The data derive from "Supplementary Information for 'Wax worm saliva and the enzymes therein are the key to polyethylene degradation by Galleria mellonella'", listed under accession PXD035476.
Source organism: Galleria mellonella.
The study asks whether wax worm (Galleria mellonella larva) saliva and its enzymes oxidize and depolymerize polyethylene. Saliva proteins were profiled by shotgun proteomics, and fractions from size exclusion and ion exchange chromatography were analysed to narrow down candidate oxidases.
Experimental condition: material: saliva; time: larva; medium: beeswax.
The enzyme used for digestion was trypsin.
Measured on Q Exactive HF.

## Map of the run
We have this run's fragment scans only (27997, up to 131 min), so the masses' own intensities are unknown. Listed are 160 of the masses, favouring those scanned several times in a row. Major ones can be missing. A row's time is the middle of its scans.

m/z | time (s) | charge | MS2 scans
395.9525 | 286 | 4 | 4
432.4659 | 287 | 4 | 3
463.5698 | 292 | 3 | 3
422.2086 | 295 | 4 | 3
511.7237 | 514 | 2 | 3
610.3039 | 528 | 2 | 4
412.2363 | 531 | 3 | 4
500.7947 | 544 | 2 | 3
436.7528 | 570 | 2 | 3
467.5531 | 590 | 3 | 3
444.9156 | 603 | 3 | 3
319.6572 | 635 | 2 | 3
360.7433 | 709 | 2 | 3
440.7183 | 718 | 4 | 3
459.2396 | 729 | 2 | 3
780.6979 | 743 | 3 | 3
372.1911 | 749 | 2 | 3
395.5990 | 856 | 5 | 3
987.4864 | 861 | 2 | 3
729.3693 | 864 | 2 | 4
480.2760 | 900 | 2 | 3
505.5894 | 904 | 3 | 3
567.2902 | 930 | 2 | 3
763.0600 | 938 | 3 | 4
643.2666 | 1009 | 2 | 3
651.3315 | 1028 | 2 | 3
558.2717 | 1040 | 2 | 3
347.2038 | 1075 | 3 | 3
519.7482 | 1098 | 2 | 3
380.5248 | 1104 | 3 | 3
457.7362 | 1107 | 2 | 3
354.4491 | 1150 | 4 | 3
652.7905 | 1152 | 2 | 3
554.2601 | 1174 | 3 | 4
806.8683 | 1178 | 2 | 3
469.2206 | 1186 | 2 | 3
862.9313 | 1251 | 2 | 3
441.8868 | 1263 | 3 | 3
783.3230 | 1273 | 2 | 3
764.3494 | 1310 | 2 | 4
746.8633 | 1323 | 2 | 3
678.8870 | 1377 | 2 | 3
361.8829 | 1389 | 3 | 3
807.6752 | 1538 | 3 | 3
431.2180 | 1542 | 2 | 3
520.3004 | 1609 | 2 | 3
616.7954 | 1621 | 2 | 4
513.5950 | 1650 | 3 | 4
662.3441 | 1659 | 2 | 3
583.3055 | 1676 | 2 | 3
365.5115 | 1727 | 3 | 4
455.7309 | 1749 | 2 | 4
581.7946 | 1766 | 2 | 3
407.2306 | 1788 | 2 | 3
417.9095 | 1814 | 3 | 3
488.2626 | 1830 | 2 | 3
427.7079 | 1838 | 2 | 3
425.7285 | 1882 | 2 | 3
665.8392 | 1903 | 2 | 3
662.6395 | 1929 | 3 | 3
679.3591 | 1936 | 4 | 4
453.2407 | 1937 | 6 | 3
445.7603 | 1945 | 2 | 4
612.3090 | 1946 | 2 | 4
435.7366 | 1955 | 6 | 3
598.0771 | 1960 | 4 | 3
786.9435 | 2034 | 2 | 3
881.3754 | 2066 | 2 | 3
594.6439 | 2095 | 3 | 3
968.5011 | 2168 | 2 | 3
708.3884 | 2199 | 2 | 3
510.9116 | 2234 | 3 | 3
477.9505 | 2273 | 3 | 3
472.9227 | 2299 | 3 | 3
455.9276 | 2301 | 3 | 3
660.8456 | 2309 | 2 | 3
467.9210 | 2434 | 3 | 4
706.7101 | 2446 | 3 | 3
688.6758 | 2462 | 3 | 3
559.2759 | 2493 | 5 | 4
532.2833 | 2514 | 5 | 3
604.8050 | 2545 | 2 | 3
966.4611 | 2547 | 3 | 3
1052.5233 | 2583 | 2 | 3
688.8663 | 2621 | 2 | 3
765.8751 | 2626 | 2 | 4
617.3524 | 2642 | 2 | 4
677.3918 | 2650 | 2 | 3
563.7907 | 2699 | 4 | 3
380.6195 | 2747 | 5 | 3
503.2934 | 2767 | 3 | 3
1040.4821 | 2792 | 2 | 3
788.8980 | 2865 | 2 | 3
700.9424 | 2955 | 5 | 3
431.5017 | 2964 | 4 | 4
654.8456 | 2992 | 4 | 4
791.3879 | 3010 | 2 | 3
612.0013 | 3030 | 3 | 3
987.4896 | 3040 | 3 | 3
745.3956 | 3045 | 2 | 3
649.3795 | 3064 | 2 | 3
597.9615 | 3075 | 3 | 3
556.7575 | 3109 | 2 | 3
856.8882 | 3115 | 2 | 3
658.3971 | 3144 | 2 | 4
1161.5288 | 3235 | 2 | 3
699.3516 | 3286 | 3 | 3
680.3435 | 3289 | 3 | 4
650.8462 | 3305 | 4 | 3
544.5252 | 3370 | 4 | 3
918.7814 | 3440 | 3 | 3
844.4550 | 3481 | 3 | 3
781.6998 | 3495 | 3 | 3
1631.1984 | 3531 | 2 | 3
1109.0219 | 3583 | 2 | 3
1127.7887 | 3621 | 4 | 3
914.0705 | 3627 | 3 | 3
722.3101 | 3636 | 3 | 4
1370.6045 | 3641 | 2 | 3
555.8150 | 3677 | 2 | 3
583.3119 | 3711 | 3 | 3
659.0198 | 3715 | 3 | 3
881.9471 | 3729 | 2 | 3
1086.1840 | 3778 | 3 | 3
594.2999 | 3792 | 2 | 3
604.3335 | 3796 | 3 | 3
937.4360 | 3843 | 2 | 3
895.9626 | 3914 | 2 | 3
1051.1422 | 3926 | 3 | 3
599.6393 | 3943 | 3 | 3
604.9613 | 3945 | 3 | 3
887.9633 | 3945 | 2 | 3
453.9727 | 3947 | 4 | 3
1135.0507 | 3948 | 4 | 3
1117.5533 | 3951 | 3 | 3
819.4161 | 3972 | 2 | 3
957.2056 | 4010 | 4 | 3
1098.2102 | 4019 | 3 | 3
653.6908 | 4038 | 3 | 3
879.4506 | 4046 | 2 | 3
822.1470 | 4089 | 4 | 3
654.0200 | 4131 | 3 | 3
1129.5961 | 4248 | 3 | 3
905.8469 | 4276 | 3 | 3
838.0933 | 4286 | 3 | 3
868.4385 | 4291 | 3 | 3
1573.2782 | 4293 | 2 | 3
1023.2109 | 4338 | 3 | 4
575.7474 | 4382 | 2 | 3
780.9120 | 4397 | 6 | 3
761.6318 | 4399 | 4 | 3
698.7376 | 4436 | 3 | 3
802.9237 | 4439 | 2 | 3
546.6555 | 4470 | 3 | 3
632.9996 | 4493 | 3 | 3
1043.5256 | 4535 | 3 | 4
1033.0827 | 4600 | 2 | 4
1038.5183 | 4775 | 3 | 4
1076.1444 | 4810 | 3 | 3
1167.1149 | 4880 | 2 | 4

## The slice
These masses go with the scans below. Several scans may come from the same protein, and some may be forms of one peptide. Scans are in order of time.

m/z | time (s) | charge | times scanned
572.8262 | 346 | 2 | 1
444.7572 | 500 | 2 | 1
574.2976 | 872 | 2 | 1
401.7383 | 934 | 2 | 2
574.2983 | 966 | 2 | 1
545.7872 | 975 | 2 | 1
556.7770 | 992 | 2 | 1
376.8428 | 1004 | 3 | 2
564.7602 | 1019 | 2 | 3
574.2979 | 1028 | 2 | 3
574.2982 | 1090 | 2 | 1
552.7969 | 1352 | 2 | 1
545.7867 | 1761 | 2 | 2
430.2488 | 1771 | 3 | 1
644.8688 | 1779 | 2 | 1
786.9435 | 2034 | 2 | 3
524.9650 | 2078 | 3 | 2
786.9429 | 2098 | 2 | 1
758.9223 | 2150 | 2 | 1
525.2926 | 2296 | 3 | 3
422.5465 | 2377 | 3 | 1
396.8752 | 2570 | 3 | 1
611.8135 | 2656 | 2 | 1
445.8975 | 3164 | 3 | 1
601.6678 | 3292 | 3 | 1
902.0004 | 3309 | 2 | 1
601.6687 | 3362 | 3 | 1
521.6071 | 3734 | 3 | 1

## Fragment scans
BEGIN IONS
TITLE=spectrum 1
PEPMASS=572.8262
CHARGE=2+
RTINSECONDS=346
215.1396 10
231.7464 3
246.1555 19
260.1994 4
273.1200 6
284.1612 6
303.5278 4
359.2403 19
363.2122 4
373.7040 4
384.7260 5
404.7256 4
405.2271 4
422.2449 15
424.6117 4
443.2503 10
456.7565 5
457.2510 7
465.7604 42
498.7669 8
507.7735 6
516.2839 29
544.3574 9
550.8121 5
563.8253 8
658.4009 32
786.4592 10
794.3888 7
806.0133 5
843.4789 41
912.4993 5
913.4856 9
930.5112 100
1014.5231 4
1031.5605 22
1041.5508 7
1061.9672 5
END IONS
Shortlist: {"LTSGQNK[Carbamidomethyl]IAR": "strong, 90%"}
Source protein: Arylphorin (LOC113516268, Q24995)
Peak annotations:
| m/z | ion |
|---|---|
| 930.5112 | y8 |
| 465.7604 | y8^2+ |
| 843.4789 | y7 |
| 658.4009 | y5 |
| 516.2839 | y9^2+ |
| 1031.5605 | y9 |
| 246.1555 | y2 |
| 359.2403 | y3 |
| 422.2449 | y7^2+ |
| 786.4592 | y6 |
| 215.1396 | b2 |
| 544.3574 | y4 |
| 913.4856 | y8-17 |
| 563.8253 | precursor-18^2+ |
| 457.2510 | y8-17^2+ |
| 284.1612 | b3-18 |
| 507.7735 | y9-17^2+ |
| 273.1200 | internal-SGQ |
| 456.7565 | y8-18^2+ |
| 912.4993 | y8-18 |

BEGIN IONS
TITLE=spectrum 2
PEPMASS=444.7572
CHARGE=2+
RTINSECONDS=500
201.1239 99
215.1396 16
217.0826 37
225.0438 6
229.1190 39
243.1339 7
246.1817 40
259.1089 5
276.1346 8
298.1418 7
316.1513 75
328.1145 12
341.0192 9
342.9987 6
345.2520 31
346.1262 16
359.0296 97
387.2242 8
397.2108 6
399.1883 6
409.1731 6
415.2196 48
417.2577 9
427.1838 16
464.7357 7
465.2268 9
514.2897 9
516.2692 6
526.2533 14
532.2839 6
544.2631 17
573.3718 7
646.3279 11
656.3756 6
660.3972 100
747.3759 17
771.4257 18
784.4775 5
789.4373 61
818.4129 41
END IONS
Shortlist: {"VESEVVVK": "very strong, 98%"}
Source protein: Arylphorin (LOC113516268, Q24995)
Peak annotations:
| m/z | ion |
|---|---|
| 660.3972 | y6 |
| 201.1239 | a2 |
| 316.1513 | b3 |
| 789.4373 | y7 |
| 415.2196 | internal-SEVV |
| 246.1817 | y2 |
| 229.1190 | b2 |
| 217.0826 | internal-ES |
| 345.2520 | y3 |
| 771.4257 | y7-18 |
| 544.2631 | b5 |
| 427.1838 | b4-18 |
| 346.1262 | internal-ESE |
| 526.2533 | b5-18 |
| 328.1145 | internal-ESE-18 |
| 298.1418 | b3-18 |
| 516.2692 | a5 |

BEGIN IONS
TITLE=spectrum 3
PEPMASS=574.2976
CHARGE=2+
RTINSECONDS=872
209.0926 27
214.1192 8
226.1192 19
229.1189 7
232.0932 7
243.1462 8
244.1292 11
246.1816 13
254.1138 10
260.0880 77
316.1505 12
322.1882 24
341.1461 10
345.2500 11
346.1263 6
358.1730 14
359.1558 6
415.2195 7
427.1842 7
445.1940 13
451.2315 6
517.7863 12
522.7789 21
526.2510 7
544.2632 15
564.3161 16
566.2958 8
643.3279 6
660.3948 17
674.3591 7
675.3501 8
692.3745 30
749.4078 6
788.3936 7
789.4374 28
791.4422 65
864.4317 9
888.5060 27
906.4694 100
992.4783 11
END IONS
Against scan 2, this peptide measures about 259.08 Da heavier. The peaks in common include scan 2's y2, y3, y6 and y7.
Shortlist: {"SD[Carbamidomethyl]VESEVVVK": "weak, 50%", "[Carbamidomethyl]-SDVESEVVVK": "very weak, 20%"}
The peaks do not settle the modification site.
Source protein: Arylphorin (LOC113516268, Q24995), if the peptide is right
Peak annotations (best match):
| m/z | ion |
|---|---|
| 260.0880 | b2 |
| 789.4374 | y7 |
| 888.5060 | y8 |
| 322.1882 | y6-17^2+ |
| 660.3948 | y6 |
| 246.1816 | y2 |
| 445.1940 | internal-VESE |
| 316.1505 | internal-VES |
| 345.2500 | y3 |
| 341.1461 | b3-18 |
| 232.0932 | a2 |
| 415.2195 | internal-SEVV |
| 359.1558 | b3 |
| 346.1263 | internal-ESE |

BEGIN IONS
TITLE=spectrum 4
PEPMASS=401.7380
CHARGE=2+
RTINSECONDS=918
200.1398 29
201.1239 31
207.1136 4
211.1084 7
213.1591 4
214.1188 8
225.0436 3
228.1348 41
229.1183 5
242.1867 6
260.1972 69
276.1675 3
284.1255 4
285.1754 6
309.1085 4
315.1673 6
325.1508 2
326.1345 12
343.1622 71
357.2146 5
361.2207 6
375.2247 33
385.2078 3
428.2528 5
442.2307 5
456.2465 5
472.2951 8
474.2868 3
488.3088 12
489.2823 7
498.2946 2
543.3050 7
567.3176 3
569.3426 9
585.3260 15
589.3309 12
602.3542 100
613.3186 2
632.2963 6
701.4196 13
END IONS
Shortlist: {"TVNIDIK": "very strong, 99%"}
Source protein: Arylphorin (LOC113516268, Q24995)
Peak annotations:
| m/z | ion |
|---|---|
| 602.3542 | y5 |
| 343.1622 | internal-NID |
| 260.1972 | y2 |
| 228.1348 | internal-NI |
| 375.2247 | y3 |
| 201.1239 | b2 |
| 200.1398 | internal-NI-28 |
| 585.3260 | y5-17 |
| 701.4196 | y6 |
| 488.3088 | y4 |
| 214.1188 | internal-VN |
| 315.1673 | b3 |
| 242.1867 | y2-18 |
| 229.1183 | internal-ID |
| 442.2307 | internal-VNID |
| 357.2146 | y3-18 |
| 456.2465 | internal-NIDI |
| 428.2528 | b4 |

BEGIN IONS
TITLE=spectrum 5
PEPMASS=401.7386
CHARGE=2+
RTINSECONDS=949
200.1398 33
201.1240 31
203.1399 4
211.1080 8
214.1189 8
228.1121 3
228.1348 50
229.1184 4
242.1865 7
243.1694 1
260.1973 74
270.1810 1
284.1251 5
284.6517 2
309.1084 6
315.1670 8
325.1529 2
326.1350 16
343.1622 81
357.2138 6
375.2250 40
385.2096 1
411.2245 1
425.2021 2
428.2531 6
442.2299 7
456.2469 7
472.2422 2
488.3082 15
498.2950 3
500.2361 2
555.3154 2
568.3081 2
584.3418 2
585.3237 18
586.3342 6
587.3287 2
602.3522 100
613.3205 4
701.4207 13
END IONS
The same precursor as scan 4. The peaks in common include scan 4's b2, b3, b4, y2, y3, y4, y5 and y6.
Shortlist: {"TVNIDIK": "very strong, 99%"}
Source protein: Arylphorin (LOC113516268, Q24995)
Peak annotations:
| m/z | ion |
|---|---|
| 602.3522 | y5 |
| 343.1622 | internal-NID |
| 260.1973 | y2 |
| 228.1348 | internal-NI |
| 375.2250 | y3 |
| 200.1398 | internal-NI-28 |
| 201.1240 | b2 |
| 585.3237 | y5-17 |
| 488.3082 | y4 |
| 701.4207 | y6 |
| 315.1670 | b3 |
| 214.1189 | internal-VN |
| 242.1865 | y2-18 |
| 442.2299 | internal-VNID |
| 456.2469 | internal-NIDI |
| 428.2531 | b4 |
| 357.2138 | y3-18 |
| 229.1184 | internal-ID |
| 584.3418 | y5-18 |
| 243.1694 | y2-17 |
| 411.2245 | b4-17 |

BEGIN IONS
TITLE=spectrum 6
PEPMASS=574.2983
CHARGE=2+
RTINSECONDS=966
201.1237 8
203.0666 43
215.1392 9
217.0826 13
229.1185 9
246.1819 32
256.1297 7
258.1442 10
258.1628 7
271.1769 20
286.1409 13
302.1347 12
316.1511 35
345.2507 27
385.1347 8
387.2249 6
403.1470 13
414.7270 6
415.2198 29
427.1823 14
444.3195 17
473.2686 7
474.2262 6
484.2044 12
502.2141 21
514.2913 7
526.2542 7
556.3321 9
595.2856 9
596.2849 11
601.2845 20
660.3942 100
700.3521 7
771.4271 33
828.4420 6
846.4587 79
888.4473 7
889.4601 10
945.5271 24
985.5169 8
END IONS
Relative to scan 2, the neutral mass is about 259.08 Da heavier. The peaks in common include scan 2's y2, y3 and y6.
Shortlist: {"SDVE[Carbamidomethyl]SEVVVK": "strong, 90%"}
Source protein: Arylphorin (LOC113516268, Q24995)
Peak annotations:
| m/z | ion |
|---|---|
| 660.3942 | y6 |
| 846.4587 | y7 |
| 203.0666 | b2 |
| 316.1511 | internal-SEV |
| 246.1819 | y2 |
| 415.2198 | y7-17^2+ |
| 345.2507 | y3 |
| 945.5271 | y8 |
| 502.2141 | internal-VE[Carbamidomethyl]SE |
| 444.3195 | y4 |
| 403.1470 | internal-E[Carbamidomethyl]SE |
| 286.1409 | internal-VE[Carbamidomethyl] |
| 217.0826 | internal-SE |
| 302.1347 | b3 |
| 258.1442 | internal-VE[Carbamidomethyl]-28 |
| 556.3321 | y5-17 |
| 229.1185 | internal-EV |
| 385.1347 | internal-E[Carbamidomethyl]SE-18 |
| 201.1237 | internal-EV-28 |
| 473.2686 | y8^2+ |
| 414.7270 | y7-18^2+ |
| 828.4420 | y7-18 |

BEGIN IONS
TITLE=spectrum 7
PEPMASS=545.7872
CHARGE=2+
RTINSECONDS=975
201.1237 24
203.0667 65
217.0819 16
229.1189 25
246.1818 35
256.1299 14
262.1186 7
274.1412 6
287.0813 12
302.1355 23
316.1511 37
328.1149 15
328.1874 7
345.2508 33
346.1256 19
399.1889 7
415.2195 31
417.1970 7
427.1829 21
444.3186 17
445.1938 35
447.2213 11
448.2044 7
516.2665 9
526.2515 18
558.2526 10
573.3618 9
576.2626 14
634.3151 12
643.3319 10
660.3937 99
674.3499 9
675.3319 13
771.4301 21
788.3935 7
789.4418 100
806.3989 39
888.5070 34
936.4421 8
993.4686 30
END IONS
Relative to scan 6, the neutral mass is about 57.02 Da lighter. Shared peaks include scan 6's b2, b3, y2, y3, y4 and y6. Shifted by that mass: scan 6's y7 to 789.4418, y8 to 888.5070.
Shortlist: {"SDVESEVVVK": "very strong, 99%"}
Source protein: Arylphorin (LOC113516268, Q24995)
Peak annotations:
| m/z | ion |
|---|---|
| 789.4418 | y7 |
| 660.3937 | y6 |
| 203.0667 | b2 |
| 316.1511 | internal-VES |
| 445.1938 | internal-VESE |
| 246.1818 | y2 |
| 888.5070 | y8 |
| 345.2508 | y3 |
| 415.2195 | internal-SEVV |
| 229.1189 | internal-VE |
| 201.1237 | internal-VE-28 |
| 302.1355 | b3 |
| 771.4301 | y7-18 |
| 346.1256 | internal-ESE |
| 444.3186 | y4 |
| 217.0819 | internal-ES |
| 328.1149 | internal-ESE-18 |
| 573.3618 | y5 |
| 328.1874 | internal-EVV |
| 274.1412 | a3 |

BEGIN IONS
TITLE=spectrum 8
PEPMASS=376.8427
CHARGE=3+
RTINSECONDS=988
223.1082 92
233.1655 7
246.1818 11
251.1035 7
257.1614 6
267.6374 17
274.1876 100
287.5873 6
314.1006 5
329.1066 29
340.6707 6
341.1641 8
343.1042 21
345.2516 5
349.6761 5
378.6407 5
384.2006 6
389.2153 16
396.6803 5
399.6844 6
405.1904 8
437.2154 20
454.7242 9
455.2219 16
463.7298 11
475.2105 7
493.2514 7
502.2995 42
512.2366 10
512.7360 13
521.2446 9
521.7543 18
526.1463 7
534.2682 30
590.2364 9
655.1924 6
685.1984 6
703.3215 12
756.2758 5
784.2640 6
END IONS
Against scan 6, the neutral mass is about 19.08 Da lighter. The peaks in common include that scan's y2 and y3. Shifted by that mass, divided by the ion's charge: scan 6's y8^2+ to 463.7298.
Shortlist: {"SDVESEVVVK and a calcium ion in place of two protons (+37.947 Da), position not fixed by the fragments": "strong, 90%"}
Source protein: Arylphorin (LOC113516268, Q24995)
Peak annotations:
| m/z | ion |
|---|---|
| 455.2219 | y8-17^2+ |
| 512.7360 | y9-17^2+ |
| 246.1818 | y2 |
| 463.7298 | y8^2+ |
| 512.2366 | y9-18^2+ |
| 454.7242 | y8-18^2+ |
| 521.2446 | y9^2+ |
| 405.1904 | y7-18^2+ |
| 685.1984 | b6 |
| 784.2640 | b7 |
| 756.2758 | a7 |
| 345.2516 | y3 |

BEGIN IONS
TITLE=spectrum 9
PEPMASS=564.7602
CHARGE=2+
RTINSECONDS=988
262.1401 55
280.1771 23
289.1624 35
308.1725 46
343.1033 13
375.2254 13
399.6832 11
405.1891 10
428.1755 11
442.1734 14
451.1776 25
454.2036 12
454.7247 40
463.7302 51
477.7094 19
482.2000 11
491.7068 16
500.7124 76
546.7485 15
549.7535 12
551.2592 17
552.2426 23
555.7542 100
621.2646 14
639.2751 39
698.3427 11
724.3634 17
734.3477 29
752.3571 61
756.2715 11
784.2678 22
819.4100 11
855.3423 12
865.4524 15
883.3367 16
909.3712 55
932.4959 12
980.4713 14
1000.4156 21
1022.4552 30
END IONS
Shortlist: {"SDVESEVVVK, carrying a calcium ion in place of two protons (+37.947 Da) at an undetermined site": "weak, 40%"}
Source protein: Arylphorin (LOC113516268, Q24995), if the peptide is right
Peak annotations:
| m/z | ion |
|---|---|
| 555.7542 | precursor-18^2+ |
| 463.7302 | y8^2+ |
| 454.7247 | y8-18^2+ |
| 784.2678 | b7 |
| 883.3367 | b8 |
| 855.3423 | a8 |
| 756.2715 | a7 |
| 698.3427 | y6 |
| 405.1891 | y7-18^2+ |

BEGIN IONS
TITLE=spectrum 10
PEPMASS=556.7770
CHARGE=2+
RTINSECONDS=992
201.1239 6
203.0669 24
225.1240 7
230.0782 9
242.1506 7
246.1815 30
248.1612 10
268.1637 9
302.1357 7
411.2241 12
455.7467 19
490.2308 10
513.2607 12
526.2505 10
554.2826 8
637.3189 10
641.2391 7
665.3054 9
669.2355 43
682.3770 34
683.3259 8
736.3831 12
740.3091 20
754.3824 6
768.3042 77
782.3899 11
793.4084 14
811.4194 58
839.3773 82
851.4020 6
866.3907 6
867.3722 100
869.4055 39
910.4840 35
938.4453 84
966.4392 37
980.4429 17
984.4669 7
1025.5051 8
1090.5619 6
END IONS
Relative to scan 7, the neutral mass is about 21.98 Da heavier. Recurring here: that scan's b2, b3 and y2. Moved by the same mass: that scan's y6 to 682.3770, y7 to 811.4194, y8 to 910.4840.
Shortlist: {"SDVESEVVVK plus a sodium ion in place of a proton (+21.982 Da), site not determined": "strong, 90%"}
Source protein: Arylphorin (LOC113516268, Q24995)
Peak annotations:
| m/z | ion |
|---|---|
| 867.3722 | b8 |
| 938.4453 | a9 |
| 839.3773 | a8 |
| 768.3042 | b7 |
| 811.4194 | y7 |
| 669.2355 | b6 |
| 966.4392 | b9 |
| 910.4840 | y8 |
| 682.3770 | y6 |
| 246.1815 | y2 |
| 203.0669 | b2 |
| 740.3091 | a7 |
| 455.7467 | y8^2+ |
| 793.4084 | y7-18 |
| 513.2607 | y9^2+ |
| 1025.5051 | y9 |
| 302.1357 | b3 |
| 641.2391 | a6 |

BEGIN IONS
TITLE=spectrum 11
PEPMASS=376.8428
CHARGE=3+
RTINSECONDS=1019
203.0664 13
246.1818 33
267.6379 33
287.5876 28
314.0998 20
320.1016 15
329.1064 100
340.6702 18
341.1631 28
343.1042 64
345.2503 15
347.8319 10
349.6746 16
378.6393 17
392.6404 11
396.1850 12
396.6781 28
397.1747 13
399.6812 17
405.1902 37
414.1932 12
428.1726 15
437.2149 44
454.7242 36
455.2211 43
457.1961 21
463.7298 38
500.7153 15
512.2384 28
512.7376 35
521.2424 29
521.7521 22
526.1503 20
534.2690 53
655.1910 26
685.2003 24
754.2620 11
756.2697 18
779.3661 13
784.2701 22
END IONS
Same precursor as scan 8. Shared peaks include scan 8's b6, b7, y2, y3, y8^2+ and y9^2+.
Shortlist: {"SDVESEVVVK + a calcium ion in place of two protons (+37.947 Da) (site open)": "strong, 90%"}
Source protein: Arylphorin (LOC113516268, Q24995)
Peak annotations:
| m/z | ion |
|---|---|
| 455.2211 | y8-17^2+ |
| 463.7298 | y8^2+ |
| 405.1902 | y7-18^2+ |
| 454.7242 | y8-18^2+ |
| 512.7376 | y9-18^2+ M+1 |
| 246.1818 | y2 |
| 521.2424 | y9^2+ |
| 512.2384 | y9-18^2+ |
| 685.2003 | b6 |
| 784.2701 | b7 |
| 756.2697 | a7 |
| 345.2503 | y3 |
| 203.0664 | b2 |
| 414.1932 | y7^2+ |
| 347.8319 | y9^3+ |

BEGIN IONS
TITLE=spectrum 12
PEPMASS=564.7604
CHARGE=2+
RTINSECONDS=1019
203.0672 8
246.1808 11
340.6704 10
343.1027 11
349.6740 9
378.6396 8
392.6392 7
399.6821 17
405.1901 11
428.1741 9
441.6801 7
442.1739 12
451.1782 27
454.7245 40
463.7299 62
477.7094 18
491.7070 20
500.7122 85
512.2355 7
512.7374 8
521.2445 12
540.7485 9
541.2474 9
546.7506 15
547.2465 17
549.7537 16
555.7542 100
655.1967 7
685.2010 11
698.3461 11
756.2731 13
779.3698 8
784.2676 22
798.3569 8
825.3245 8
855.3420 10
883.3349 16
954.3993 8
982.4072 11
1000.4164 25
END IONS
The same neutral mass as scan 8, in a different charge state. A modification may sit on another residue here, which would move the fragments between the two sites. Shared peaks include that scan's b6, b7, y2, y8^2+ and y9^2+.
Shortlist: {"SDVESEVVVK with a calcium ion in place of two protons (+37.947 Da); the site is not settled": "strong, 90%"}
Source protein: Arylphorin (LOC113516268, Q24995)
Peak annotations:
| m/z | ion |
|---|---|
| 555.7542 | precursor-18^2+ |
| 463.7299 | y8^2+ |
| 454.7245 | y8-18^2+ |
| 784.2676 | b7 |
| 883.3349 | b8 |
| 756.2731 | a7 |
| 521.2445 | y9^2+ |
| 685.2010 | b6 |
| 246.1808 | y2 |
| 698.3461 | y6 |
| 982.4072 | b9 |
| 405.1901 | y7-18^2+ |
| 855.3420 | a8 |
| 340.6704 | y6-18^2+ |
| 349.6740 | y6^2+ |
| 512.7374 | y9-18^2+ M+1 |
| 203.0672 | b2 |
| 512.2355 | y9-18^2+ |

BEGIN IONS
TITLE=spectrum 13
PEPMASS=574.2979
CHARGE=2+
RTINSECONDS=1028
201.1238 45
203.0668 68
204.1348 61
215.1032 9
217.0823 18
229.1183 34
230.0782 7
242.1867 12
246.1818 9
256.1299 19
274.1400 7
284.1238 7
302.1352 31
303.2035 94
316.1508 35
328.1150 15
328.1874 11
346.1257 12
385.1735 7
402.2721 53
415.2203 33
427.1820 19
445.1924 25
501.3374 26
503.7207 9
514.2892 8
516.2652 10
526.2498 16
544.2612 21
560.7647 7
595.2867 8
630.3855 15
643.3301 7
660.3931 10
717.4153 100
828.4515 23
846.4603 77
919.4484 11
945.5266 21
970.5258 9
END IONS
Shortlist: no reliable match

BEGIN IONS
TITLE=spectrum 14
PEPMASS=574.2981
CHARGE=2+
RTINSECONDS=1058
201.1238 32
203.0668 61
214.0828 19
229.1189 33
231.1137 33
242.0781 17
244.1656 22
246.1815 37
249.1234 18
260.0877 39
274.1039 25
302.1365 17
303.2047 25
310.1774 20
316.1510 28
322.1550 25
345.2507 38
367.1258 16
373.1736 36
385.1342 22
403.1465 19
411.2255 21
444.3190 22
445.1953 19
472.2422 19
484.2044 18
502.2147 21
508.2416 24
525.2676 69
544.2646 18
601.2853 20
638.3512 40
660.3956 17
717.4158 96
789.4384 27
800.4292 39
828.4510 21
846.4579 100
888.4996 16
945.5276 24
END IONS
Same precursor as scan 6, but 2 min later. A modification may sit on another residue here, which would move the fragments between the two sites. The peaks in common include scan 6's b2, b3, y2, y3, y4, y7 and y8.
Shortlist: {"SDVESE[Carbamidomethyl]VVVK": "weak, 60%", "SDVE[Carbamidomethyl]SEVVVK": "very weak, 15%"}
The peaks do not settle the modification site.
Source protein: Arylphorin (LOC113516268, Q24995), if the peptide is right
Peak annotations (best match):
| m/z | ion |
|---|---|
| 846.4579 | y7 |
| 717.4158 | y6 |
| 203.0668 | b2 |
| 345.2507 | y3 |
| 246.1815 | y2 |
| 373.1736 | internal-SE[Carbamidomethyl]V |
| 316.1510 | internal-VES |
| 945.5276 | y8 |
| 385.1342 | internal-ESE[Carbamidomethyl]-18 |
| 444.3190 | y4 |
| 828.4510 | y7-18 |
| 502.2147 | internal-VESE[Carbamidomethyl] |
| 472.2422 | internal-SE[Carbamidomethyl]VV |
| 403.1465 | internal-ESE[Carbamidomethyl] |
| 302.1365 | b3 |

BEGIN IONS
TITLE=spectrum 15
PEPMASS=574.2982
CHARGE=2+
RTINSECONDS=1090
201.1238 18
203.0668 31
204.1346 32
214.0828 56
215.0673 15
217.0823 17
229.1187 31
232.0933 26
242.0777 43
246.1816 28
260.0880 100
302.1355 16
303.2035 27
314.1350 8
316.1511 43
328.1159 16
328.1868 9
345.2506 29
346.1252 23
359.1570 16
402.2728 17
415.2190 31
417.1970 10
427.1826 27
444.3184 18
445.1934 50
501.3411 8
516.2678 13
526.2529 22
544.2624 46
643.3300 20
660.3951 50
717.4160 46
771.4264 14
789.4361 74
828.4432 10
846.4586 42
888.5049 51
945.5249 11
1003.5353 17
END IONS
Same precursor as scan 6, but 2 min later. A modification may sit on another residue here, which would move the fragments between the two sites. Recurring here: scan 6's y2, y3, y4 and y6.
Shortlist: {"[Carbamidomethyl]-SDVESEVVVK": "moderate, 65%", "SD[Carbamidomethyl]VESEVVVK": "very weak, 5%"}
The peaks do not settle the modification site.
Source protein: Arylphorin (LOC113516268, Q24995), if the peptide is right
Peak annotations (best match):
| m/z | ion |
|---|---|
| 260.0880 | b2 |
| 789.4361 | y7 |
| 888.5049 | y8 |
| 660.3951 | y6 |
| 445.1934 | internal-VESE |
| 242.0777 | b2-18 |
| 316.1511 | internal-VES |
| 229.1187 | internal-VE |
| 415.2190 | internal-SEVV |
| 345.2506 | y3 |
| 246.1816 | y2 |
| 232.0933 | a2 |
| 346.1252 | internal-ESE |
| 201.1238 | internal-VE-28 |
| 444.3184 | y4 |
| 1003.5353 | y9 |
| 217.0823 | internal-ES |
| 328.1159 | internal-ESE-18 |
| 359.1570 | b3 |
| 771.4264 | y7-18 |
| 328.1868 | internal-EVV |

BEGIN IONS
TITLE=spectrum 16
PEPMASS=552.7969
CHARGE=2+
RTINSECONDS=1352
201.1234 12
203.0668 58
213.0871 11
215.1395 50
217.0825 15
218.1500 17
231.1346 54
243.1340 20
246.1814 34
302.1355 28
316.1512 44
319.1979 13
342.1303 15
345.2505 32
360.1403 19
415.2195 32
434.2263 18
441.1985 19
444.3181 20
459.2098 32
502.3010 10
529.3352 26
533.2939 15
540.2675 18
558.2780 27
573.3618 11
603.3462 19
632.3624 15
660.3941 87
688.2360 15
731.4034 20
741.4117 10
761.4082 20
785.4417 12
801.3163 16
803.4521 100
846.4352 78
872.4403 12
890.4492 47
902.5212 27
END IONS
Against scan 7, the neutral mass is about 14.02 Da heavier. Shared peaks include scan 7's b2, b3, y2, y3, y4, y5 and y6. Moved by the same mass: scan 7's y7 to 803.4521, y8 to 902.5212.
Shortlist: {"SDVE[Methyl]SEVVVK": "strong, 90%"}
Source protein: Arylphorin (LOC113516268, Q24995)
Peak annotations:
| m/z | ion |
|---|---|
| 803.4521 | y7 |
| 660.3941 | y6 |
| 203.0668 | b2 |
| 316.1512 | internal-SEV |
| 246.1814 | y2 |
| 415.2195 | internal-SEVV |
| 345.2505 | y3 |
| 459.2098 | internal-VE[Methyl]SE |
| 302.1355 | b3 |
| 902.5212 | y8 |
| 444.3181 | y4 |
| 360.1403 | internal-E[Methyl]SE |
| 342.1303 | internal-E[Methyl]SE-18 |
| 785.4417 | y7-18 |
| 573.3618 | y5 |

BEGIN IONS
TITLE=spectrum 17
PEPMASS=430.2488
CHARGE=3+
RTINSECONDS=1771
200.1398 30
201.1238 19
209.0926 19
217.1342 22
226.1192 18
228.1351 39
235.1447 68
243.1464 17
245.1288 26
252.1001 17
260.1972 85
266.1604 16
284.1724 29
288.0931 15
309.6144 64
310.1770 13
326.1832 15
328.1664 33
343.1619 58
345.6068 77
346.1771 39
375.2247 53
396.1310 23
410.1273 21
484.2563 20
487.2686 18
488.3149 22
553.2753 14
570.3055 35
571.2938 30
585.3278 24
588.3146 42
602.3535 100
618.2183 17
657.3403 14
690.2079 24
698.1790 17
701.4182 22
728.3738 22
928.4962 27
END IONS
Against scan 5, this peptide measures about 486.26 Da heavier. Shared peaks include that scan's y2, y3, y4, y5 and y6.
Shortlist: {"NKPFTVNIDIK": "very strong, 99%"}
Source protein: Arylphorin (LOC113516268, Q24995)
Peak annotations:
| m/z | ion |
|---|---|
| 602.3535 | y5 |
| 260.1972 | y2 |
| 343.1619 | internal-NID |
| 375.2247 | y3 |
| 588.3146 | b5 |
| 346.1771 | internal-PFT |
| 570.3055 | b5-18 |
| 328.1664 | internal-PFT-18 |
| 571.2938 | b5-17 |
| 585.3278 | y5-17 |
| 488.3149 | y4 |
| 701.4182 | y6 |
| 226.1192 | b2-17 |
| 487.2686 | b4 |
| 243.1464 | b2 |

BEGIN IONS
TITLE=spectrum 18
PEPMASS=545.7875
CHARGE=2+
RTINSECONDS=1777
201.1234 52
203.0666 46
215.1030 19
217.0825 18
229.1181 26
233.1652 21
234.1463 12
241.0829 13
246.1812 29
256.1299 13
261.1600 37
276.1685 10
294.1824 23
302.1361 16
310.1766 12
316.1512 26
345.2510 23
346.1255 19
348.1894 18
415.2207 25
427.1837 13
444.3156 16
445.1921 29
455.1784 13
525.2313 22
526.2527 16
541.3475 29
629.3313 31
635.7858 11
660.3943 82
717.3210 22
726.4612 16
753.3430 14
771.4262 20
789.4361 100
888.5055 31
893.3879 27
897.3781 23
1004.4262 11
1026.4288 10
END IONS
The same precursor as scan 7, but 13 min later. The peaks in common include scan 7's b2, b3, y2, y3, y4, y6, y7 and y8.
Shortlist: {"SDVESEVVVK": "very strong, 99%"}
Source protein: Arylphorin (LOC113516268, Q24995)
Peak annotations:
| m/z | ion |
|---|---|
| 789.4361 | y7 |
| 660.3943 | y6 |
| 203.0666 | b2 |
| 888.5055 | y8 |
| 246.1812 | y2 |
| 445.1921 | internal-VESE |
| 316.1512 | internal-VES |
| 415.2207 | internal-SEVV |
| 345.2510 | y3 |
| 771.4262 | y7-18 |
| 346.1255 | internal-ESE |
| 444.3156 | y4 |
| 302.1361 | b3 |

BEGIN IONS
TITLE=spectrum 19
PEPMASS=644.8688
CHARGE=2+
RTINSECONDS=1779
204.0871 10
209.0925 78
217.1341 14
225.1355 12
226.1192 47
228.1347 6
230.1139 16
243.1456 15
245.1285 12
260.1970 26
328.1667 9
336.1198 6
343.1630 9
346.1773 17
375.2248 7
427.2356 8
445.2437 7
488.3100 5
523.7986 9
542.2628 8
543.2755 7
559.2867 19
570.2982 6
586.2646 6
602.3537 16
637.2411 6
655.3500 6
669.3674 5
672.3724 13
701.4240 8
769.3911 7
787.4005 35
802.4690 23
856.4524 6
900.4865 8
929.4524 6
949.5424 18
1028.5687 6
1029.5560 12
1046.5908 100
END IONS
The same neutral mass as scan 17, in a different charge state and at about the same time. Recurring here: that scan's b2, y2, y3, y4, y5 and y6.
Shortlist: {"NKPFTVNIDIK": "very strong, 99%"}
Source protein: Arylphorin (LOC113516268, Q24995)
Peak annotations:
| m/z | ion |
|---|---|
| 1046.5908 | y9 |
| 226.1192 | b2-17 |
| 260.1970 | y2 |
| 802.4690 | y7 |
| 559.2867 | internal-PFTVN |
| 949.5424 | y8 |
| 346.1773 | internal-PFT |
| 602.3537 | y5 |
| 243.1456 | b2 |
| 217.1341 | internal-PF-28 |
| 672.3724 | internal-PFTVNI |
| 245.1285 | internal-PF |
| 225.1355 | b2-18 |
| 328.1667 | internal-PFT-18 |
| 343.1630 | internal-NID |
| 523.7986 | y9^2+ |
| 701.4240 | y6 |
| 445.2437 | internal-PFTV |
| 375.2248 | y3 |
| 1028.5687 | y9-18 |
| 228.1347 | internal-NI |
| 570.2982 | b5-18 |
| 488.3100 | y4 |
| 669.3674 | b6-18 |

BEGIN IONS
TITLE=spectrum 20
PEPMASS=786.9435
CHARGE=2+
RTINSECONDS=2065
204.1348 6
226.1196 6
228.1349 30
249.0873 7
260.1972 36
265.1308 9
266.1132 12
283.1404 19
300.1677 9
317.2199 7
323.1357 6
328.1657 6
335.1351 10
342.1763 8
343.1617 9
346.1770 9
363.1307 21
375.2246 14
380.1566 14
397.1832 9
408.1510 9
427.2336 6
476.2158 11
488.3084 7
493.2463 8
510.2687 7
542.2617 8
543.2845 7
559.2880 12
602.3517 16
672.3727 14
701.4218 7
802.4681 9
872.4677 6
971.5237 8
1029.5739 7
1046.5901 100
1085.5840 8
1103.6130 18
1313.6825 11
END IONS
Compared with scan 17, the neutral mass is about 284.15 Da heavier. Shared peaks include scan 17's y2, y3, y4, y5 and y6. Moved by the same mass: that scan's b5 to 872.4677 (b7 here).
Shortlist: {"LNNK[Carbamidomethyl]PFTVNIDIK": "moderate, 75%"}
Source protein: Arylphorin (LOC113516268, Q24995), if the peptide is right
Peak annotations:
| m/z | ion |
|---|---|
| 1046.5901 | y9 |
| 260.1972 | y2 |
| 228.1349 | b2 |
| 602.3517 | y5 |
| 672.3727 | internal-PFTVNI |
| 375.2246 | y3 |
| 559.2880 | internal-PFTVN |
| 1313.6825 | b11 |
| 346.1770 | internal-PFT |
| 343.1617 | internal-NID |
| 300.1677 | internal-NK[Carbamidomethyl] |
| 802.4681 | y7 |
| 1085.5840 | b9 |
| 971.5237 | b8 |
| 342.1763 | b3 |
| 510.2687 | b4-17 |
| 488.3084 | y4 |
| 701.4218 | y6 |
| 1029.5739 | y9-17 |
| 328.1657 | internal-PFT-18 |
| 872.4677 | b7 |

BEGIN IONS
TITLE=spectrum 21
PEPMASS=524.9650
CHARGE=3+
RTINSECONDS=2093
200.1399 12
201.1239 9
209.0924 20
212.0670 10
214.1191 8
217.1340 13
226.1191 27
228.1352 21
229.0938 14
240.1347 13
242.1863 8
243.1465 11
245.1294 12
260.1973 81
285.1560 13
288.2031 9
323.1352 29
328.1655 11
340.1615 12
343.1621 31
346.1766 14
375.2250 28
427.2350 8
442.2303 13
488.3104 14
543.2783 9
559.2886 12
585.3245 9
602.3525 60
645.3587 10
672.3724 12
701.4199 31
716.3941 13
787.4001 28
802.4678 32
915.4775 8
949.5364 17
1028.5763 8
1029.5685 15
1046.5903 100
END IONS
Against scan 17, the neutral mass is about 284.15 Da heavier. The peaks in common include scan 17's y2, y3, y4, y5 and y6.
Shortlist: {"[Carbamidomethyl]-LNNKPFTVNIDIK": "weak, 60%", "LNNK[Carbamidomethyl]PFTVNIDIK": "very weak, 10%"}
The peaks do not settle the modification site.
Source protein: Arylphorin (LOC113516268, Q24995), if the peptide is right
Peak annotations (best match):
| m/z | ion |
|---|---|
| 1046.5903 | y9 |
| 260.1973 | y2 |
| 602.3525 | y5 |
| 802.4678 | y7 |
| 343.1621 | internal-NID |
| 701.4199 | y6 |
| 375.2250 | y3 |
| 228.1352 | internal-NI |
| 949.5364 | y8 |
| 1029.5685 | y9-17 |
| 346.1766 | internal-PFT |
| 488.3104 | y4 |
| 229.0938 | internal-NN |
| 217.1340 | internal-PF-28 |
| 442.2303 | internal-VNID |
| 285.1560 | b2 |
| 200.1399 | internal-NI-28 |
| 672.3724 | internal-PFTVNI |
| 559.2886 | internal-PFTVN |
| 245.1294 | internal-PF |
| 243.1465 | internal-NK |
| 328.1655 | internal-PFT-18 |
| 201.1239 | internal-TV |
| 585.3245 | y5-17 |
| 242.1863 | y2-18 |
| 1028.5763 | y9-18 |
| 214.1191 | internal-VN |

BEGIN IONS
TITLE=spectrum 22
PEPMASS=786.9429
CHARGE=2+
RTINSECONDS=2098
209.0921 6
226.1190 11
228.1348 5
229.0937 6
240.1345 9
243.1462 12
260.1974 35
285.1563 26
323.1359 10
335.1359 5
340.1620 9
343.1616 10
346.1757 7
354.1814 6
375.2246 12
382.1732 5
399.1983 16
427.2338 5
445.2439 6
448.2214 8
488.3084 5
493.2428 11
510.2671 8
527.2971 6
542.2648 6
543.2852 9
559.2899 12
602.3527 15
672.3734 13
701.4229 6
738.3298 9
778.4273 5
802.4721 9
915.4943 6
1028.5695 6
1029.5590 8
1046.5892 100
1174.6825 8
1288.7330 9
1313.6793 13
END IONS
Relative to scan 17, the neutral mass is about 284.15 Da heavier. Recurring here: scan 17's y2, y3, y4, y5 and y6. Shifted by that mass: scan 17's b2 to 527.2971 (b4 here).
Shortlist: {"[Carbamidomethyl]-LNNKPFTVNIDIK": "moderate, 70%"}
Source protein: Arylphorin (LOC113516268, Q24995), if the peptide is right
Peak annotations:
| m/z | ion |
|---|---|
| 1046.5892 | y9 |
| 260.1974 | y2 |
| 285.1563 | b2 |
| 399.1983 | b3 |
| 602.3527 | y5 |
| 1313.6793 | b11 |
| 672.3734 | internal-PFTVNI |
| 243.1462 | internal-NK |
| 559.2899 | internal-PFTVN |
| 375.2246 | y3 |
| 343.1616 | internal-NID |
| 543.2852 | b9^2+ |
| 1288.7330 | y11 |
| 802.4721 | y7 |
| 510.2671 | b4-17 |
| 1029.5590 | y9-17 |
| 1174.6825 | y10 |
| 346.1757 | internal-PFT |
| 229.0937 | internal-NN |
| 527.2971 | b4 |
| 1028.5695 | y9-18 |
| 445.2439 | internal-PFTV |
| 701.4229 | y6 |
| 382.1732 | b3-17 |
| 778.4273 | precursor-17^2+ |
| 488.3084 | y4 |
| 228.1348 | internal-NI |

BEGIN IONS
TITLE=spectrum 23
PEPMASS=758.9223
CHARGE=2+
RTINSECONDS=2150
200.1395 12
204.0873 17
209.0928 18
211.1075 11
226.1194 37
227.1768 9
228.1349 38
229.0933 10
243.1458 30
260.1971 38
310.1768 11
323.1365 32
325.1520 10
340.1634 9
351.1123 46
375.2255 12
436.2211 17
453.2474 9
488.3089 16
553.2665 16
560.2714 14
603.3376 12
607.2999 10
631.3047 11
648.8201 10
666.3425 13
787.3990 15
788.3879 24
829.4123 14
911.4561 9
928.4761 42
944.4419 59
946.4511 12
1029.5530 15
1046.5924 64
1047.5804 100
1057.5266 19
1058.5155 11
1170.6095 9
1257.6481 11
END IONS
Relative to scan 17, the neutral mass is about 228.11 Da heavier. Recurring here: that scan's y2, y3 and y4.
Shortlist: {"LNNKPFTVN[Deamidated]IDIK": "very strong, 98%"}
Source protein: Arylphorin (LOC113516268, Q24995)
Peak annotations:
| m/z | ion |
|---|---|
| 1047.5804 | y9 |
| 260.1971 | y2 |
| 228.1349 | b2 |
| 488.3089 | y4 |
| 1029.5530 | b9 |
| 560.2714 | internal-PFTVN[Deamidated] |
| 375.2255 | y3 |
| 603.3376 | y5 |
| 200.1395 | a2 |
| 211.1075 | b2-17 |
| 1257.6481 | b11 |
| 325.1520 | b3-17 |
| 453.2474 | b4-17 |

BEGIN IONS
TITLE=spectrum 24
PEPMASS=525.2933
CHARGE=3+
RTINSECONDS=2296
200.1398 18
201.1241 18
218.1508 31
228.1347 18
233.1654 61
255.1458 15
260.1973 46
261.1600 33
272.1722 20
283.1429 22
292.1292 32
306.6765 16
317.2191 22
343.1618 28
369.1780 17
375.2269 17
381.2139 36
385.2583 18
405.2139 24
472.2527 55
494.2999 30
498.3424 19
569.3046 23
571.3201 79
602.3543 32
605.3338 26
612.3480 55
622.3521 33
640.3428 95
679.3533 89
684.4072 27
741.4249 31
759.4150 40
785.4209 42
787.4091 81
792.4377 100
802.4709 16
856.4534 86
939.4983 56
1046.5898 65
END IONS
Shortlist: {"LNNK[Carboxymethyl]PFTVNIDIK": "weak, 40%"}
Source protein: Arylphorin (LOC113516268, Q24995), if the peptide is right
Peak annotations:
| m/z | ion |
|---|---|
| 1046.5898 | y9 |
| 260.1973 | y2 |
| 602.3543 | y5 |
| 228.1347 | b2 |
| 200.1398 | a2 |
| 375.2269 | y3 |
| 802.4709 | y7 |

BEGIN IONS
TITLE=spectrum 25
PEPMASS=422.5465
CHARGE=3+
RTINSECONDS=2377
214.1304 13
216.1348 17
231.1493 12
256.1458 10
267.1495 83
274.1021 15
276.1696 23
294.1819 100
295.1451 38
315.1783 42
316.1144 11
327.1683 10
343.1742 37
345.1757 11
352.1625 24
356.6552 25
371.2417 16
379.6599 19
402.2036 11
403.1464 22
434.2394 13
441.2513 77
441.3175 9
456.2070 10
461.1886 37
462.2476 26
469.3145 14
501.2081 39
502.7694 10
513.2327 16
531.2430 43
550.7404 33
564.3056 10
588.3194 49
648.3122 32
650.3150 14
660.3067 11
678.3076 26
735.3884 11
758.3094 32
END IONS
Shortlist: {"KSEE[Carbamidomethyl]FFFFK": "weak, 60%", "KSE[Carbamidomethyl]EFFFFK": "very weak, 5%"}
The peaks do not settle the modification site.
Source protein: Arylphorin (LOC113516268, Q24995), if the peptide is right
Peak annotations (best match):
| m/z | ion |
|---|---|
| 294.1819 | y2 |
| 441.2513 | y3 |
| 588.3194 | y4 |
| 531.2430 | b4 |
| 678.3076 | b5 |
| 276.1696 | y2-18 |
| 403.1464 | internal-SEE[Carbamidomethyl] |
| 216.1348 | b2 |
| 513.2327 | b4-18 |
| 650.3150 | a5 |
| 660.3067 | b5-18 |
| 345.1757 | b3 |
| 735.3884 | y5 |
| 327.1683 | b3-18 |

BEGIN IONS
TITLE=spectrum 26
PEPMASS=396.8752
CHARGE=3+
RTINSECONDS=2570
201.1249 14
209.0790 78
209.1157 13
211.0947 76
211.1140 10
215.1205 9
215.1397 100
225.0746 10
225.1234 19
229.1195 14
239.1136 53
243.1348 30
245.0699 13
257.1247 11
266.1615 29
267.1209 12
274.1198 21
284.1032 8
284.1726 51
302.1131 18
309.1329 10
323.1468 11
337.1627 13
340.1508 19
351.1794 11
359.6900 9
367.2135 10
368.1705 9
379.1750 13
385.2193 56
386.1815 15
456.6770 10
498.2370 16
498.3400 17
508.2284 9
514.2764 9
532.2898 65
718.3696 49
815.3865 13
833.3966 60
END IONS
Shortlist: {"IELDWFTHK": "very strong, 99%"}
Source protein: Arylphorin (LOC113516268, Q24995)
Peak annotations:
| m/z | ion |
|---|---|
| 215.1397 | a2 |
| 532.2898 | y4 |
| 833.3966 | y6 |
| 385.2193 | y3 |
| 239.1136 | internal-TH |
| 284.1726 | y2 |
| 718.3696 | y5 |
| 243.1348 | b2 |
| 266.1615 | y2-18 |
| 274.1198 | internal-DW-28 |
| 225.1234 | b2-18 |
| 302.1131 | internal-DW |
| 386.1815 | internal-FTH |
| 229.1195 | internal-LD |
| 201.1249 | internal-LD-28 |
| 815.3865 | y6-18 |
| 367.2135 | y3-18 |
| 359.6900 | y5^2+ |
| 368.1705 | internal-FTH-18 |
| 514.2764 | y4-18 |

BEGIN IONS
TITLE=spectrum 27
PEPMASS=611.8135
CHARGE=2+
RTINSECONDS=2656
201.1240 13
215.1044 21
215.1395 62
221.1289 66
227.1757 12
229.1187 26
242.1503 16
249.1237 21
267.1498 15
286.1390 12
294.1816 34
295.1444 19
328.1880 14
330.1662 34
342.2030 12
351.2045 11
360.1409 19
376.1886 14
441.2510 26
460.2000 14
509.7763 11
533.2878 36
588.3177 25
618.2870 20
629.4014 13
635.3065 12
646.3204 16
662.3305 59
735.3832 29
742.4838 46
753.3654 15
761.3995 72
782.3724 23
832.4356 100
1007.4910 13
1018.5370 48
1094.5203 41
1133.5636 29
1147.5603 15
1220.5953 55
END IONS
Shortlist: {"KSEE[Methyl]FFFFK": "weak, 45%", "KSE[Methyl]EFFFFK": "weak, 45%"}
The peaks do not settle the modification site.
Source protein: Arylphorin (LOC113516268, Q24995)
Peak annotations (best match):
| m/z | ion |
|---|---|
| 1094.5203 | y8 |
| 294.1816 | y2 |
| 735.3832 | y5 |
| 441.2510 | y3 |
| 588.3177 | y4 |
| 782.3724 | b6 |
| 1007.4910 | y7 |
| 635.3065 | b5 |

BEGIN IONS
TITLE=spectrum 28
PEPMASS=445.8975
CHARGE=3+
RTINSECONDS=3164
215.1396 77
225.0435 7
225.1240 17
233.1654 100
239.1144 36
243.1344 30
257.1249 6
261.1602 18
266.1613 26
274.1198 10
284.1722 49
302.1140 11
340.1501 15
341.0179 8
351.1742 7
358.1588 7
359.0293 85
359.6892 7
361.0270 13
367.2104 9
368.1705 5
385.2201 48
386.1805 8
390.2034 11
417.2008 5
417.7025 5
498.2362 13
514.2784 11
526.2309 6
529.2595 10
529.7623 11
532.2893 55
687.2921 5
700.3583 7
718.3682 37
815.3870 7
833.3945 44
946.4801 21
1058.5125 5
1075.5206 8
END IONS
Against scan 26, the neutral mass is about 147.07 Da heavier. Recurring here: that scan's y2, y3, y4, y5, y5^2+ and y6. Shifted by that mass: that scan's b2 to 390.2034 (b3 here).
Shortlist: {"FIELDWFTHK": "very strong, 99%"}
Source protein: Arylphorin (LOC113516268, Q24995)
Peak annotations:
| m/z | ion |
|---|---|
| 233.1654 | a2 |
| 215.1396 | internal-IE-28 |
| 532.2893 | y4 |
| 284.1722 | y2 |
| 385.2201 | y3 |
| 833.3945 | y6 |
| 718.3682 | y5 |
| 239.1144 | internal-TH |
| 243.1344 | internal-IE |
| 266.1613 | y2-18 |
| 946.4801 | y7 |
| 261.1602 | b2 |
| 225.1240 | internal-IE-18 |
| 340.1501 | internal-ELD-18 |
| 514.2784 | y4-18 |
| 302.1140 | internal-DW |
| 529.7623 | y8-18^2+ M+1 |
| 390.2034 | b3 |
| 529.2595 | y8-18^2+ |
| 274.1198 | internal-DW-28 |
| 367.2104 | y3-18 |
| 386.1805 | internal-FTH |
| 1075.5206 | y8 |
| 815.3870 | y6-18 |
| 358.1588 | internal-ELD |
| 351.1742 | y5-17^2+ |
| 359.6892 | y5^2+ |
| 700.3583 | y5-18 |
| 368.1705 | internal-FTH-18 |
| 417.7025 | y6^2+ M+1 |
| 417.2008 | y6^2+ |

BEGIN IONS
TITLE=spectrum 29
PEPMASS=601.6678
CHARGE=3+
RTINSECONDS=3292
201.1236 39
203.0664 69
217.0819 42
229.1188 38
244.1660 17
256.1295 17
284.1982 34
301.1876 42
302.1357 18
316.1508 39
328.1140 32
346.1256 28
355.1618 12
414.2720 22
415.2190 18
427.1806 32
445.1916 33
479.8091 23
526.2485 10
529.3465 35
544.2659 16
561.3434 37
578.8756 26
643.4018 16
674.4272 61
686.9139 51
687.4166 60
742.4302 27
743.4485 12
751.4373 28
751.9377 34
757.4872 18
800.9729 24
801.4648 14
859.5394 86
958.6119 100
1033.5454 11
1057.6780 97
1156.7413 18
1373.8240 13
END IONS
Relative to scan 6, the neutral mass is about 655.40 Da heavier. Shared peaks include scan 6's b2 and b3. Moved by the same mass, divided by the ion's charge: that scan's y8^2+ to 800.9729 (y14^2+ here).
Shortlist: {"SDVESEVVVK[Carbamidomethyl]IFLGPK": "strong, 90%"}
Source protein: Arylphorin (LOC113516268, Q24995)
Peak annotations:
| m/z | ion |
|---|---|
| 958.6119 | y8 |
| 1057.6780 | y9 |
| 859.5394 | y7 |
| 203.0664 | b2 |
| 674.4272 | y6 |
| 687.4166 | y12^2+ M+1 |
| 686.9139 | y12^2+ |
| 301.1876 | y3 |
| 217.0819 | internal-ES |
| 316.1508 | internal-VES |
| 201.1236 | internal-VE-28 |
| 229.1188 | internal-VE |
| 561.3434 | y5 |
| 529.3465 | y9^2+ |
| 751.9377 | y13^2+ M+1 |
| 445.1916 | internal-VESE |
| 328.1140 | internal-ESE-18 |
| 346.1256 | internal-ESE |
| 751.4373 | y13^2+ |
| 742.4302 | y13-18^2+ |
| 578.8756 | y10^2+ |
| 800.9729 | y14^2+ |
| 479.8091 | y8^2+ |
| 414.2720 | y4 |
| 302.1357 | b3 |
| 415.2190 | internal-SEVV |
| 1156.7413 | y10 |
| 244.1660 | y2 |
| 643.4018 | y11^2+ |

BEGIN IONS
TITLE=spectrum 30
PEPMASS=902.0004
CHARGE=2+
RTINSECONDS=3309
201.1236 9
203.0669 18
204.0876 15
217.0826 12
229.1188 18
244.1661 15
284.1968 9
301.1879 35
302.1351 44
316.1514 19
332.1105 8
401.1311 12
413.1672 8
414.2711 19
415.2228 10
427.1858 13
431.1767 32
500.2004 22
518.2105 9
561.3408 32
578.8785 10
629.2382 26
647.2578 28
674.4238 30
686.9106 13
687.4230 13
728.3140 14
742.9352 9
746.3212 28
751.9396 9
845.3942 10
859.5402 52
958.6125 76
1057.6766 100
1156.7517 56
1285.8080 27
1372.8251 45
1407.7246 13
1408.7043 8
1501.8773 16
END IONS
Same neutral mass as scan 29, in a different charge state and at about the same time. The peaks in common include scan 29's y5, y6, y7, y8, y9, y10, y10^2+ and y12^2+.
Shortlist: {"SDVESEVVVK[Carbamidomethyl]IFLGPK": "strong, 90%"}
Source protein: Arylphorin (LOC113516268, Q24995)
Peak annotations:
| m/z | ion |
|---|---|
| 1057.6766 | y9 |
| 958.6125 | y8 |
| 1156.7517 | y10 |
| 859.5402 | y7 |
| 1372.8251 | y12 |
| 302.1351 | b3 |
| 301.1879 | y3 |
| 561.3408 | y5 |
| 431.1767 | b4 |
| 674.4238 | y6 |
| 746.3212 | b7 |
| 647.2578 | b6 |
| 1285.8080 | y11 |
| 629.2382 | b6-18 |
| 500.2004 | b5-18 |
| 316.1514 | internal-VES |
| 414.2711 | y4 |
| 229.1188 | internal-VE |
| 203.0669 | b2 |
| 1501.8773 | y13 |
| 244.1661 | y2 |
| 728.3140 | b7-18 |
| 686.9106 | y12^2+ |
| 217.0826 | internal-ES |
| 578.8785 | y10^2+ |
| 845.3942 | b8 |
| 415.2228 | internal-SEVV |
| 518.2105 | b5 |
| 201.1236 | internal-VE-28 |
| 413.1672 | b4-18 |

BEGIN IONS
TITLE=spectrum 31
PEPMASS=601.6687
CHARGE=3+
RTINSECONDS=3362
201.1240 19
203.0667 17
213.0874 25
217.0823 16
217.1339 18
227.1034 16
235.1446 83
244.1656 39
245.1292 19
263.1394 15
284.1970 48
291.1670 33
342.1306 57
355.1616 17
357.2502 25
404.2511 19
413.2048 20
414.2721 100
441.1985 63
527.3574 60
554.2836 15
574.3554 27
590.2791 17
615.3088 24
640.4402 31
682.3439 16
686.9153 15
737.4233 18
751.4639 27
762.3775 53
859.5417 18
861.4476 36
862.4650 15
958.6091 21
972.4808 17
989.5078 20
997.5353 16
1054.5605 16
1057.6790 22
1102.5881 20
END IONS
Shortlist: {"SDVESEVVVK[Carbamidomethyl]IFLGPK": "weak, 40%"}
Source protein: Arylphorin (LOC113516268, Q24995), if the peptide is right
Peak annotations:
| m/z | ion |
|---|---|
| 414.2721 | y4 |
| 244.1656 | y2 |
| 1057.6790 | y9 |
| 958.6091 | y8 |
| 859.5417 | y7 |
| 203.0667 | b2 |
| 686.9153 | y12^2+ |

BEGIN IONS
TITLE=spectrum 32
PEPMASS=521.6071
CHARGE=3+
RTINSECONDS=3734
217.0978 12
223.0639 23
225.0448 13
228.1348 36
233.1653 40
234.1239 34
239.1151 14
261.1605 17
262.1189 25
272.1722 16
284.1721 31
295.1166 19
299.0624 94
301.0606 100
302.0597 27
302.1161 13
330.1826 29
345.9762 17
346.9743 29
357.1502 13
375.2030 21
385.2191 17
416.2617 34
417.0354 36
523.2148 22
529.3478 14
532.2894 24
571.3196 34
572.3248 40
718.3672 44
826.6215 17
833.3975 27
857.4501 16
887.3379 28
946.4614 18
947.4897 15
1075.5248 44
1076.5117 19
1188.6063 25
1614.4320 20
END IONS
Relative to scan 28, the neutral mass is about 227.13 Da heavier. The peaks in common include that scan's y2, y3, y4, y5, y6 and y8.
Shortlist: {"INFIELDWFTHK": "very strong, 99%"}
Source protein: Arylphorin (LOC113516268, Q24995)
Peak annotations:
| m/z | ion |
|---|---|
| 1075.5248 | y8 |
| 718.3672 | y5 |
| 228.1348 | b2 |
| 284.1721 | y2 |
| 833.3975 | y6 |
| 1188.6063 | y9 |
| 532.2894 | y4 |
| 375.2030 | b3 |
| 385.2191 | y3 |

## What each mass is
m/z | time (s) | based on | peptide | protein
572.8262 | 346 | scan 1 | LTSGQNK[Carbamidomethyl]IAR | LOC113516268
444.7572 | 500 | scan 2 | VESEVVVK | LOC113516268
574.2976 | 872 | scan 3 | SD[Carbamidomethyl]VESEVVVK (uncertain) | LOC113516268, if the peptide is right
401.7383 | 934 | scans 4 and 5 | TVNIDIK | LOC113516268
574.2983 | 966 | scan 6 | SDVE[Carbamidomethyl]SEVVVK | LOC113516268
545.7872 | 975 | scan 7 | SDVESEVVVK | LOC113516268
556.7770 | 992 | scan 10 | SDVESEVVVK, carrying a sodium ion in place of a proton (+21.982 Da) at an undetermined site | LOC113516268
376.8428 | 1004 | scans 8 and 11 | SDVESEVVVK plus a calcium ion in place of two protons (+37.947 Da), site not determined | LOC113516268
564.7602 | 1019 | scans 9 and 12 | SDVESEVVVK and a calcium ion in place of two protons (+37.947 Da), position not fixed by the fragments | LOC113516268
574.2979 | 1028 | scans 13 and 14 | SDVESE[Carbamidomethyl]VVVK (uncertain) | LOC113516268, if the peptide is right
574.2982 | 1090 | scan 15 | [Carbamidomethyl]-SDVESEVVVK (uncertain) | LOC113516268, if the peptide is right
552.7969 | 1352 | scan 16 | SDVE[Methyl]SEVVVK | LOC113516268
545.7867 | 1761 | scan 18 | SDVESEVVVK | LOC113516268
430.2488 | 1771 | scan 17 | NKPFTVNIDIK | LOC113516268
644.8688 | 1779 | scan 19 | NKPFTVNIDIK | LOC113516268
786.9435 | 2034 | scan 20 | LNNK[Carbamidomethyl]PFTVNIDIK (uncertain) | LOC113516268, if the peptide is right
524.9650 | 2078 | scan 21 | [Carbamidomethyl]-LNNKPFTVNIDIK (uncertain) | LOC113516268, if the peptide is right
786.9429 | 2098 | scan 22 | [Carbamidomethyl]-LNNKPFTVNIDIK (uncertain) | LOC113516268, if the peptide is right
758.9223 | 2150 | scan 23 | LNNKPFTVN[Deamidated]IDIK | LOC113516268
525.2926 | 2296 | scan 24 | LNNK[Carboxymethyl]PFTVNIDIK (only a guess) | LOC113516268, if the peptide is right
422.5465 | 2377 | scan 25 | KSEE[Carbamidomethyl]FFFFK (uncertain) | LOC113516268, if the peptide is right
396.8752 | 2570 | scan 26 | IELDWFTHK | LOC113516268
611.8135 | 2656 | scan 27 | KSEE[Methyl]FFFFK (site uncertain) | LOC113516268
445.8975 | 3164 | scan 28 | FIELDWFTHK | LOC113516268
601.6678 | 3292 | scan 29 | SDVESEVVVK[Carbamidomethyl]IFLGPK | LOC113516268
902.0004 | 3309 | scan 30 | SDVESEVVVK[Carbamidomethyl]IFLGPK | LOC113516268
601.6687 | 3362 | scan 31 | SDVESEVVVK[Carbamidomethyl]IFLGPK (only a guess) | LOC113516268, if the peptide is right
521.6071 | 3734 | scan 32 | INFIELDWFTHK | LOC113516268

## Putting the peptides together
- Scans 1, 2, 4, 5, 6, 7, 8, 10, 11, 12, 16, 17, 18, 19, 23, 26, 27, 28, 29, 30 and 32: 11 peptides of Arylphorin (LOC113516268, Q24995). These scans cover residues 507-535 and 550-580 of its 702 residues. Scans 3, 9, 14, 15, 20, 21, 22, 24, 25 and 31 may belong here too.